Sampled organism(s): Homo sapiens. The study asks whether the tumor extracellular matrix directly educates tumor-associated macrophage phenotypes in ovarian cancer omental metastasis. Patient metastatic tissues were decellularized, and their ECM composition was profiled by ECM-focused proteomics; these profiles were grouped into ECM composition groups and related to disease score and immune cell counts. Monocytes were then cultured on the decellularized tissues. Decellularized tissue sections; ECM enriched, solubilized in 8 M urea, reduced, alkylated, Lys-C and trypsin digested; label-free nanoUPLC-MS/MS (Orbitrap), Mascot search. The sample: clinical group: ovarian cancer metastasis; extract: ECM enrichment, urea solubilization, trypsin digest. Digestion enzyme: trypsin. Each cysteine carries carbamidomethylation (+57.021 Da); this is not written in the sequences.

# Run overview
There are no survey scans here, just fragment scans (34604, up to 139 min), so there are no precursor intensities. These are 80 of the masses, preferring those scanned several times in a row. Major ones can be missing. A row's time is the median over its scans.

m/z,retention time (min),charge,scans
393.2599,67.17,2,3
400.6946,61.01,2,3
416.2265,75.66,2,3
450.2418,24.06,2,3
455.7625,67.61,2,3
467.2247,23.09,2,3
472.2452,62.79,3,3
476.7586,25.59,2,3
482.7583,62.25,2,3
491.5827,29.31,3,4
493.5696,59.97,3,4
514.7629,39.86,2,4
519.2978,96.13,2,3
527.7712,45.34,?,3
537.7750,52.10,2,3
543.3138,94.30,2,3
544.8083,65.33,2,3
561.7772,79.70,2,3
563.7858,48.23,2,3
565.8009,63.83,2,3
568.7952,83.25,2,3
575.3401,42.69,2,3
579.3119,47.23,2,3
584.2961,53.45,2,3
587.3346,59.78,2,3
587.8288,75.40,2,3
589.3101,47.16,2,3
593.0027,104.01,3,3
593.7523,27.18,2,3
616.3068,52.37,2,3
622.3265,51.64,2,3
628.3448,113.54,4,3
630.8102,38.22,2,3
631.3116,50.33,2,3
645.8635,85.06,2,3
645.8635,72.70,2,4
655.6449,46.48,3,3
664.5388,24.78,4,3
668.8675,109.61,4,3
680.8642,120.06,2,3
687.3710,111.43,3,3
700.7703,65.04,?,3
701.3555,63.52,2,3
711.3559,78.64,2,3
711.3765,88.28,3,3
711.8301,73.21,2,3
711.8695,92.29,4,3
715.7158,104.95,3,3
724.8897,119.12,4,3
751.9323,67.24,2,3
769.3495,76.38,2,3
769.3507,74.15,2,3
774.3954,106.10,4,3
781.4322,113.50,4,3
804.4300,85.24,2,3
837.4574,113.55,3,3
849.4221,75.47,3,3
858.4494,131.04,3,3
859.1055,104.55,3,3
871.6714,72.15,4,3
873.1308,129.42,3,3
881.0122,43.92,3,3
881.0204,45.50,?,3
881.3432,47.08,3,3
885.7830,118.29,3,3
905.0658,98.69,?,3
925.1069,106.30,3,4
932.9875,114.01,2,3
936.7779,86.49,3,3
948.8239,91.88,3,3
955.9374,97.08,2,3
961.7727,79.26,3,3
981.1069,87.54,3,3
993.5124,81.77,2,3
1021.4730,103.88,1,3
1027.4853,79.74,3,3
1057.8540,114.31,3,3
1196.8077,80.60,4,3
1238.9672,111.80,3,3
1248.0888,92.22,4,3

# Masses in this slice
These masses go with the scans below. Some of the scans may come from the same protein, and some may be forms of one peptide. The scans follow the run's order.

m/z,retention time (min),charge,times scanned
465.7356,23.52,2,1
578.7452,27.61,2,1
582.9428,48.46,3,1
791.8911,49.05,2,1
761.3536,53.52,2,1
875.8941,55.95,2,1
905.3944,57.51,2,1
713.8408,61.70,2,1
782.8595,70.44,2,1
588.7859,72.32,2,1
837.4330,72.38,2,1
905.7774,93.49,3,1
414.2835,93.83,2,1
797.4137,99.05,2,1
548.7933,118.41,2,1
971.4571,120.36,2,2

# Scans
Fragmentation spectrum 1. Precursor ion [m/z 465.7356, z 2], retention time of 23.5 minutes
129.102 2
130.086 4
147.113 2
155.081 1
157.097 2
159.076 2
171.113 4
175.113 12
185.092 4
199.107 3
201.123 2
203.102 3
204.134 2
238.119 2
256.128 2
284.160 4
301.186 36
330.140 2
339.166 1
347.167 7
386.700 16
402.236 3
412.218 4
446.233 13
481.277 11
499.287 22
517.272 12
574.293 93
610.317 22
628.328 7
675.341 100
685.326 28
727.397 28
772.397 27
What it could be:
- TGPTGAVGDR (secure)
Source protein: Collagen alpha-2(IV) chain (COL4A2, P08572)
Annotation: y(3) 347.17, y(4) 446.23, y(5) 517.27, y(6) 574.29, y(7) 675.34, y(8) 772.40, y(8) 2+ 386.70, b(2) 159.08, b(3) 256.13, y(3)-NH3 330.14, b(3)-H2O 238.12, b(4)-H2O 339.17, int VG-CO 129.10, int GP 155.08, int VG 157.10, int AV 171.11, int PT 199.11

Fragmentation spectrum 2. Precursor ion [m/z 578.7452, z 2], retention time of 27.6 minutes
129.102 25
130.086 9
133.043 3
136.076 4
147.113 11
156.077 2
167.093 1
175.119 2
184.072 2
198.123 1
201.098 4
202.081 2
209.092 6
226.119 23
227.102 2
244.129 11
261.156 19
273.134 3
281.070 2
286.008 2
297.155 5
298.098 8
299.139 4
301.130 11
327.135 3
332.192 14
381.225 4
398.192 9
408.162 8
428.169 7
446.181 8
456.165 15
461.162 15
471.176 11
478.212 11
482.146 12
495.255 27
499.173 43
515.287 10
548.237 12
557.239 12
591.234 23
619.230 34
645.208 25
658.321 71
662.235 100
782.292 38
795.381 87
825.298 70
What it could be:
- [Carbamyl]-GTCHYYANK (probable)
Source protein: Collagen alpha-2(IV) chain (COL4A2, P08572)
Annotation: y(1) 147.11, y(2) 261.16, y(3) 332.19, y(4) 495.26, y(5) 658.32, y(6) 795.38, y(6) 2+ 398.19, y(7) 2+ 478.21, b(2) 202.08, b(4) 499.17, b(5) 662.24, b(6) 825.30, y(1)-H2O 129.10, y(1)-NH3 130.09, y(2)-NH3 244.13, b(2)-H2O 184.07, a(4) 471.18, int HY-CO 273.13, int CH 298.10, int YY-CO 299.14, int HY 301.13, int YY 327.14, int CHY 461.16, imm C(cam) 133.04, imm Y 136.08

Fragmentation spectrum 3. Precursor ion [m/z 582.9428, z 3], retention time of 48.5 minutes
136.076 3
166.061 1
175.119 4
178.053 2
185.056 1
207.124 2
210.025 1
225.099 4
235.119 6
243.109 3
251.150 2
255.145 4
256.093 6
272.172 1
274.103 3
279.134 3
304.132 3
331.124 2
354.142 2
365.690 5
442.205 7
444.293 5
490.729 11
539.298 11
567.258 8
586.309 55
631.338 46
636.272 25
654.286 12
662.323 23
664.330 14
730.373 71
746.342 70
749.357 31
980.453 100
What it could be:
- HSQDVSIPHCPAGWR (secure)
Source protein: Collagen alpha-2(IV) chain (COL4A2, P08572)
Annotation: y(1) 175.12, y(5) 586.31, y(6) 746.34, y(7) 2+ 442.21, y(8) 980.45, y(8) 2+ 490.73, b(2) 225.10, b(5) 567.26, b(6) 654.29, b(6)-H2O 636.27, b(7)-H2O 749.36, int PH-CO 207.12, int PH 235.12, int SQD 331.12

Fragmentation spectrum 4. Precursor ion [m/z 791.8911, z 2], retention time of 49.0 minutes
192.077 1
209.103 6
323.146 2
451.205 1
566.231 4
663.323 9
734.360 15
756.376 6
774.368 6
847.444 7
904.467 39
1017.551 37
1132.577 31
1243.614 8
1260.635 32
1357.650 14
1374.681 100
What it could be:
- AHNQDLGLAGSCLAR (secure)
Source protein: Collagen alpha-2(IV) chain (COL4A2, P08572)
Annotation: y(6) 663.32, y(7) 734.36, y(8) 847.44, y(9) 904.47, y(10) 1017.55, y(11) 1132.58, y(12) 1260.64, y(13) 1374.68, y(14) 2+ 756.38, b(2) 209.10, b(3) 323.15, b(4) 451.21, b(5) 566.23, y(12)-NH3 1243.61, y(13)-NH3 1357.65

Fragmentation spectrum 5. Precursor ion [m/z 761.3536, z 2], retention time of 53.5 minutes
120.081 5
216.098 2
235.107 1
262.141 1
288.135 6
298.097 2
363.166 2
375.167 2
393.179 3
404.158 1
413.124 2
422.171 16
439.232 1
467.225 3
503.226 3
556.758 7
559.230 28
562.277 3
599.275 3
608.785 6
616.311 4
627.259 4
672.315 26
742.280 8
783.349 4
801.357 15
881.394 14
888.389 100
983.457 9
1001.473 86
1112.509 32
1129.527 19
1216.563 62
What it could be:
- GTFSQLSELHCDK (secure)
Source protein: Hemoglobin subunit delta (HBD, P02042) (or a close relative)
Annotation: y(2) 262.14, y(3) 422.17, y(4) 559.23, y(5) 672.32, y(6) 801.36, y(7) 888.39, y(8) 1001.47, y(9) 1129.53, y(10) 1216.56, y(10) 2+ 608.79, b(4) 393.18, y(3)-H2O 404.16, y(6)-H2O 783.35, y(8)-H2O 983.46, y(9)-NH3 1112.51, y(9)-NH3 2+ 556.76, b(3)-H2O 288.14, b(4)-H2O 375.17, b(5)-H2O 503.23, b(6)-H2O 616.31, int SQ 216.10, int FS 235.11, int HC 298.10, int FSQ 363.17, int HCD 413.12, int SELH 467.23, imm F 120.08

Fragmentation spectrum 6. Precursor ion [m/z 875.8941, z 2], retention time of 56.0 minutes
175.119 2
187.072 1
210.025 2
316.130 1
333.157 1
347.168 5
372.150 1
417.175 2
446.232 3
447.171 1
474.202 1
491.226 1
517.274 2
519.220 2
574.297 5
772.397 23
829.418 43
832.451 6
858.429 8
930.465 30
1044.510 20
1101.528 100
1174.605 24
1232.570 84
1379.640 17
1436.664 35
Against scan 1, the neutral mass is about 820.32 Da heavier. The peaks in common include that scan's y(3), y(4), y(5), y(6) and y(8).
What it could be:
- GEQGFMGNTGPTGAVGDR (secure)
Source protein: Collagen alpha-2(IV) chain (COL4A2, P08572)
Annotation: y(1) 175.12, y(3) 347.17, y(4) 446.23, y(5) 517.27, y(6) 574.30, y(8) 772.40, y(9) 829.42, y(10) 930.47, y(11) 1044.51, y(12) 1101.53, y(13) 1232.57, y(14) 1379.64, y(15) 1436.66, b(2) 187.07, b(4) 372.15, b(5) 519.22, a(5) 491.23, int QGF 333.16

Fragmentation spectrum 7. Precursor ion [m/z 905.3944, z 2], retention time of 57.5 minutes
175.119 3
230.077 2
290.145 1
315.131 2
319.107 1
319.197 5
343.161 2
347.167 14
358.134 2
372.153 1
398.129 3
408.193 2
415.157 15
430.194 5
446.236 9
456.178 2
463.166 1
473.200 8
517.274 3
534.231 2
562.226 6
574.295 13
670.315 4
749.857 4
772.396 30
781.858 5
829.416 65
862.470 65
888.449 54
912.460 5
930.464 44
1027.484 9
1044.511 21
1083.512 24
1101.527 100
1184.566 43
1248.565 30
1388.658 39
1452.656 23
Relative to scan 6, this peptide measures about 59.00 Da heavier. Shared peaks include that scan's y(4), y(5), y(6), y(8), y(9), y(10), y(11) and y(12).
What it could be:
- [Carbamyl]-GEQGFM[Oxidation]GNTGPTGAVGDR (favoured)
Source protein: Collagen alpha-2(IV) chain (COL4A2, P08572), if the peptide is right
Annotation: y(1) 175.12, y(2) 290.15, y(3) 347.17, y(4) 446.24, y(5) 517.27, y(6) 574.30, y(8) 772.40, y(9) 829.42, y(10) 930.46, y(11) 1044.51, y(12) 1101.53, y(13) 1248.57, y(15) 1452.66, b(2) 230.08, b(3) 358.13, b(4) 415.16, b(5) 562.23, y(10)-H2O 912.46, y(11)-NH3 1027.48, y(12)-H2O 1083.51, y(13)-CH4SO 1184.57, y(15)-CH4SO 1388.66, y(16)-H2O 2+ 781.86, b(4)-NH3 398.13, a(5) 534.23, int EQG 315.13, int M[Oxidation]GN 319.11, int AVGD 343.16

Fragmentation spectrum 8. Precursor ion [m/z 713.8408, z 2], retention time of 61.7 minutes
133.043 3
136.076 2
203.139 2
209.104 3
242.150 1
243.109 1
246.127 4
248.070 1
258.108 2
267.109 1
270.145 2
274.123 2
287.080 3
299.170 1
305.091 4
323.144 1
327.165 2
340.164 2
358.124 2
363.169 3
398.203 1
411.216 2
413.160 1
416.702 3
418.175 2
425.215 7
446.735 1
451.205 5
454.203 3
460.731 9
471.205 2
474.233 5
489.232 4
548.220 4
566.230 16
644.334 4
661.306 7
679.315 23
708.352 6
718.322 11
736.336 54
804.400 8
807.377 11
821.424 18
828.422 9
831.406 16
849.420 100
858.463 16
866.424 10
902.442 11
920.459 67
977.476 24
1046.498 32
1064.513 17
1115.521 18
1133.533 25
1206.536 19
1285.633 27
Compared with scan 4, the neutral mass is about 156.10 Da lighter. The peaks in common include scan 4's b(2), b(3), b(4) and b(5).
What it could be:
- AHNQDLGLAGSCLA (secure)
Source protein: Collagen alpha-2(IV) chain (COL4A2, P08572)
Annotation: y(2) 203.14, y(3) 363.17, b(2) 209.10, b(3) 323.14, b(4) 451.21, b(5) 566.23, b(6) 679.32, b(7) 736.34, b(8) 849.42, b(8) 2+ 425.22, b(9) 920.46, b(9) 2+ 460.73, b(10) 977.48, b(11) 1064.51, b(5)-H2O 548.22, b(6)-H2O 661.31, b(7)-H2O 718.32, b(8)-H2O 831.41, b(8)-NH3 2+ 416.70, b(9)-H2O 902.44, b(11)-H2O 1046.50, b(12)-H2O 1206.54, a(8) 821.42, int GLA 242.15, int NQ 243.11, int CL-CO 246.13, int SC 248.07, int CL 274.12, int GSC-H2O 287.08, int GLAG 299.17, int GSC 305.09, int GSCL 418.18, imm C(cam) 133.04

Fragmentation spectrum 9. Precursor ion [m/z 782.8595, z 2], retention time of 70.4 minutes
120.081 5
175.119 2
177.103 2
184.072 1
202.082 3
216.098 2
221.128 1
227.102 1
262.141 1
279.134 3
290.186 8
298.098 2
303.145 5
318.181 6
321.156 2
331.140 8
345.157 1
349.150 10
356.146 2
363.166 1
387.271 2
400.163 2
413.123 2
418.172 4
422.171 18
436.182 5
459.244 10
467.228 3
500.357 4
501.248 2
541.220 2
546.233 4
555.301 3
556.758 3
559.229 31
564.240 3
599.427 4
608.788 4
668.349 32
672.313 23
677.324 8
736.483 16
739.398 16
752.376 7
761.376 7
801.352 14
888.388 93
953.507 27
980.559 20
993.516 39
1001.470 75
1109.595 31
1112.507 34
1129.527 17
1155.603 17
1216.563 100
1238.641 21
Compared with scan 5, this peptide measures about 43.01 Da heavier. Recurring here: scan 5's y(4), y(5), y(6), y(7), y(8), y(9), y(10) and y(10) 2+. Shifted by that mass: that scan's b(4) to 436.18.
What it could be:
- [Carbamyl]-GTFSQLSELHCDK (probable)
Source protein: Hemoglobin subunit delta (HBD, P02042) (or a close relative)
Annotation: y(2) 262.14, y(3) 422.17, y(4) 559.23, y(5) 672.31, y(6) 801.35, y(7) 888.39, y(8) 1001.47, y(9) 1129.53, y(10) 1216.56, y(10) 2+ 608.79, b(2) 202.08, b(3) 349.15, b(4) 436.18, b(5) 564.24, b(6) 677.32, y(4)-H2O 541.22, y(9)-NH3 1112.51, y(9)-NH3 2+ 556.76, b(2)-H2O 184.07, b(3)-H2O 331.14, b(4)-H2O 418.17, b(5)-H2O 546.23, a(3) 321.16, int SQ 216.10, int HC 298.10, int FSQ-H2O 345.16, int FSQ 363.17, int HCD 413.12, int SELH 467.23, imm F 120.08

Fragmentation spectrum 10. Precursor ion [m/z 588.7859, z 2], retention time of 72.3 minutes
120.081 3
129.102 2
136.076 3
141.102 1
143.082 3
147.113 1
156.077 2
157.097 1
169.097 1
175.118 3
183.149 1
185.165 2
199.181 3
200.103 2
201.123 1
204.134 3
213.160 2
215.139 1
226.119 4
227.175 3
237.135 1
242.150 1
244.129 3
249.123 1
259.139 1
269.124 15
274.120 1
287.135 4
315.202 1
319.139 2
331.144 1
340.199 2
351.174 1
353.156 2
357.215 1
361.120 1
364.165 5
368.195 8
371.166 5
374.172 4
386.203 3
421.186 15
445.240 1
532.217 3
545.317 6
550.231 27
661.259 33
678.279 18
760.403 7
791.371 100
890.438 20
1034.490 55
What it could be:
- [Carbamyl]-VGSVLQEGCGK (probable)
Source protein: Succinate dehydrogenase [ubiquinone] flavoprotein subunit, mitochondrial (SDHA, P31040)
Annotation: y(1) 147.11, y(2) 204.13, y(3) 364.17, y(4) 421.19, y(5) 550.23, y(7) 791.37, y(8) 890.44, y(10) 1034.49, b(1) 143.08, b(2) 200.10, b(3) 287.14, b(4) 386.20, y(1)-H2O 129.10, y(5)-H2O 532.22, y(6)-NH3 661.26, b(3)-H2O 269.12, b(4)-H2O 368.20, a(3) 259.14, int VL-CO 185.17, int VL 213.16, int GSV-H2O 226.12, int LQ 242.15, int GSV 244.13, int GSVL 357.22

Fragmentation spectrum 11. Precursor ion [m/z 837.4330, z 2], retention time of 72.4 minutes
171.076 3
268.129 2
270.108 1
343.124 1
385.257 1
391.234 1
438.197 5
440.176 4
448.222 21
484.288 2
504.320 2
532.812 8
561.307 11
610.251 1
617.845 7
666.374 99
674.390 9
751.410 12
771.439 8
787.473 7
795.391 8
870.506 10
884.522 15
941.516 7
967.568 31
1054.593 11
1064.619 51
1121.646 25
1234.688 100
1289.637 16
What it could be:
- GDP[Oxidation]GPP[Oxidation]GPPPVILP[Oxidation]GMK (favoured)
- GDP[Oxidation]GPP[Oxidation]GPPPVILPGM[Oxidation]K (outside chance)
Positional isomers that this scan does not fully resolve.
Source protein: Collagen alpha-2(IV) chain (COL4A2, P08572), if the peptide is right
Annotation for the leading candidate: y(4) 448.22, y(5) 561.31, y(6) 674.39, y(8) 870.51, y(9) 967.57, y(9) 2+ 484.29, y(10) 1064.62, y(10) 2+ 532.81, y(11) 1121.65, y(12) 1234.69, y(12) 2+ 617.85, y(13) 2+ 666.37, y(15) 2+ 751.41, b(4) 343.12, b(5) 440.18, b(7) 610.25, int P[Oxidation]G 171.08, int P[Oxidation]GP 268.13, int PPPV 391.23, int P[Oxidation]GPP[Oxidation]G 438.20, int PPPVI 504.32

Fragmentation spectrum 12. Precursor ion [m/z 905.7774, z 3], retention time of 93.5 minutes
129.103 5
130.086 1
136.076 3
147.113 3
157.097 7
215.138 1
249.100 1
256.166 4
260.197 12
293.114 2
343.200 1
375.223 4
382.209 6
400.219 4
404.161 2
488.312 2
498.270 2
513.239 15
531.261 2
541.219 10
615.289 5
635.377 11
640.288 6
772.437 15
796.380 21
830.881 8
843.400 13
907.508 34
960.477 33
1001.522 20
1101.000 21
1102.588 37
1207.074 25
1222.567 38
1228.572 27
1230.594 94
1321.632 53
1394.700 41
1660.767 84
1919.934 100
What it could be:
- [Carbamyl]-LVSGMQHPGSAGGVYETTQHFIDIK (probable)
Source protein: Protein ERGIC-53 (LMAN1, P49257)
Annotation: y(1) 147.11, y(2) 260.20, y(3) 375.22, y(4) 488.31, y(5) 635.38, y(6) 772.44, y(9) 1102.59, y(11) 1394.70, y(18) 1919.93, y(18) 2+ 960.48, y(23) 2+ 1230.59, b(1) 157.10, b(2) 256.17, b(3) 343.20, b(4) 400.22, b(5) 531.26, b(7) 796.38, b(13) 1222.57, b(14) 1321.63, b(23) 2+ 1228.57, y(1)-NH3 130.09, b(4)-H2O 382.21, a(1) 129.10, int YE 293.11, int SGMQ 404.16, imm Y 136.08

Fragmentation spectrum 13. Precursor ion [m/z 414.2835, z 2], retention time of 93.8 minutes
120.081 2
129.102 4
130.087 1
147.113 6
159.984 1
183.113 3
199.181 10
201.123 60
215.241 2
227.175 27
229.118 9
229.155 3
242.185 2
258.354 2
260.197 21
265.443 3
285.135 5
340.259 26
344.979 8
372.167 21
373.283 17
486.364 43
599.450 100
What it could be:
- DLILLIK (outside chance)
- DILLILK (outside chance)
- DLLLLLK (outside chance)
Mass alone cannot separate the I and L versions.
Source protein: 2'-5'-oligoadenylate synthase 2 (OAS2, P29728) (or a close relative)
Annotation for the leading candidate: y(1) 147.11, y(2) 260.20, y(3) 373.28, y(4) 486.36, y(5) 599.45, b(2) 229.12, y(1)-H2O 129.10, y(1)-NH3 130.09, y(2)-H2O 242.19, a(2) 201.12, int LI-CO 199.18, int LI 227.18, int LIL 340.26

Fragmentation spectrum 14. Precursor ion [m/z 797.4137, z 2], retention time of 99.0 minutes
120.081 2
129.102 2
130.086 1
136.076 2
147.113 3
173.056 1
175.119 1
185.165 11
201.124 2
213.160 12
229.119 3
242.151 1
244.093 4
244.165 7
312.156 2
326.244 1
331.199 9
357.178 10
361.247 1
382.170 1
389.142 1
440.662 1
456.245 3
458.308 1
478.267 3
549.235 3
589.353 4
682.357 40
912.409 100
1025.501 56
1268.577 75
What it could be:
- LVIDQIDN[Deamidated]GFFSPK (secure)
Source protein: Glycogen phosphorylase, liver form (PYGL, P06737)
Annotation: y(1) 147.11, y(2) 244.17, y(3) 331.20, y(4) 478.27, y(6) 682.36, y(8) 912.41, y(9) 1025.50, y(11) 1268.58, b(2) 213.16, b(3) 326.24, y(1)-H2O 129.10, y(1)-NH3 130.09, a(2) 185.17, int N[Deamidated]G 173.06, int ID-CO 201.12, int ID 229.12, int QI 242.15, int DQ 244.09, int IDQ 357.18, int VIDQ 456.25, imm F 120.08

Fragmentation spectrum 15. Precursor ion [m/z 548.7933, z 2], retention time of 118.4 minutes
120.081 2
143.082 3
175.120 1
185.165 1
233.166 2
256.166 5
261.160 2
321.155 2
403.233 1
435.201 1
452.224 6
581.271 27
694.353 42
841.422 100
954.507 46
What it could be:
- [Carbamyl]-VIFLENYR (probable)
Source protein: Glycogen phosphorylase, liver form (PYGL, P06737) (or a close relative)
Annotation: y(1) 175.12, y(3) 452.22, y(4) 581.27, y(5) 694.35, y(6) 841.42, y(7) 954.51, b(1) 143.08, b(2) 256.17, b(3) 403.23, y(2)-NH3 321.16, y(3)-NH3 435.20, int IF-CO 233.17, int IF 261.16, imm F 120.08

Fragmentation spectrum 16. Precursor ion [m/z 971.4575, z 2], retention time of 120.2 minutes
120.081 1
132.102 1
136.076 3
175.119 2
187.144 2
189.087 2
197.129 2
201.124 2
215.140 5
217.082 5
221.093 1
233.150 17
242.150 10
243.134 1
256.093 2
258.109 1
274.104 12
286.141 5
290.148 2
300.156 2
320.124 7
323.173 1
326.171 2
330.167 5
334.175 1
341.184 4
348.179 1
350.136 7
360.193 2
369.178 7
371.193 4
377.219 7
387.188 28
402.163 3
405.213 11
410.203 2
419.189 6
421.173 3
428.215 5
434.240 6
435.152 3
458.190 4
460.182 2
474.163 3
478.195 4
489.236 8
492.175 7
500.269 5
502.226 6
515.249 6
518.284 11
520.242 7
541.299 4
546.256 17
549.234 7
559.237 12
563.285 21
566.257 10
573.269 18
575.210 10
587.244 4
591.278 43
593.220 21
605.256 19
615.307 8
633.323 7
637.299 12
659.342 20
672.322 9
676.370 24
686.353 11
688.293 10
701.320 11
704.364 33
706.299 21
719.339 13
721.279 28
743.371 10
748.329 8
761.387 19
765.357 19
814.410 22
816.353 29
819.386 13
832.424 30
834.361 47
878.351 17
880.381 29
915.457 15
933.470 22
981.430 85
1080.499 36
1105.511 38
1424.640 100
What it could be:
- AGLYGEIGATGDFGDIGDTI (secure)
Source protein: Collagen alpha-2(IV) chain (COL4A2, P08572)
Annotation: y(1) 132.10, y(2) 233.15, y(3) 348.18, y(5) 518.28, b(3) 242.15, b(4) 405.21, b(6) 591.28, b(7) 704.36, b(8) 761.39, b(9) 832.42, b(10) 933.47, b(12) 1105.51, b(15) 1424.64, y(2)-H2O 215.14, y(3)-H2O 330.17, y(4)-H2O 387.19, y(5)-H2O 500.27, y(6)-H2O 615.31, y(7)-H2O 672.32, y(8)-H2O 819.39, b(6)-H2O 573.27, b(7)-H2O 686.35, b(8)-H2O 743.37, b(9)-H2O 814.41, b(10)-H2O 915.46, a(4) 377.22, a(6) 563.29, a(7) 676.37, int DT-CO 189.09, int DT 217.08, int YG 221.09, int EI 243.13, int TGD-H2O 256.09, int TGD 274.10, int GDI 286.14, int GEI 300.16, int GDF 320.12, int GLY 334.18, int YGE 350.14, int EIGA 371.19, int TGDF 421.17, int DFGD 435.15, imm F 120.08, imm Y 136.08

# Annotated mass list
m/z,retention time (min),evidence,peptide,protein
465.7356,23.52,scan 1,TGPTGAVGDR,COL4A2
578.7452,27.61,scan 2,[Carbamyl]-GTCHYYANK,COL4A2
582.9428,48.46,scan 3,HSQDVSIPHCPAGWR,COL4A2
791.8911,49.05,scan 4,AHNQDLGLAGSCLAR,COL4A2
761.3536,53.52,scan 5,GTFSQLSELHCDK,HBD (or a close relative)
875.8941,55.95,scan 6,GEQGFMGNTGPTGAVGDR,COL4A2
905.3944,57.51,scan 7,[Carbamyl]-GEQGFM[Oxidation]GNTGPTGAVGDR (uncertain),"COL4A2, if the peptide is right"
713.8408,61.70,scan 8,AHNQDLGLAGSCLA,COL4A2
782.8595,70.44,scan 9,[Carbamyl]-GTFSQLSELHCDK,HBD (or a close relative)
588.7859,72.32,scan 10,[Carbamyl]-VGSVLQEGCGK,SDHA
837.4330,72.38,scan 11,GDP[Oxidation]GPP[Oxidation]GPPPVILP[Oxidation]GMK (uncertain),"COL4A2, if the peptide is right"
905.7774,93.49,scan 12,[Carbamyl]-LVSGMQHPGSAGGVYETTQHFIDIK,LMAN1
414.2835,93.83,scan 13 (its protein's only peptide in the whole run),DLILLIK (I or L uncertain),OAS2 (or a close relative) (rests on one peptide)
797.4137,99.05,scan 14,LVIDQIDN[Deamidated]GFFSPK,PYGL
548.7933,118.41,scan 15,[Carbamyl]-VIFLENYR,PYGL (or a close relative)
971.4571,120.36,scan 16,AGLYGEIGATGDFGDIGDTI,COL4A2

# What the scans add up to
- Scans 1, 2, 3, 4, 6, 8 and 16: 7 peptides of Collagen alpha-2(IV) chain (COL4A2, P08572). These scans cover residues 1078-1097, 1350-1367, 1526-1540, 1603-1617 and 1663-1671 of its 1712 residues. Scans 7 and 11 may belong here too.
- Scans 14 and 15: 2 peptides of Glycogen phosphorylase, liver form (PYGL, P06737). These scans cover residues 643-650 and 741-754 of its 847 residues. 1 of the peptides could also come from a close relative.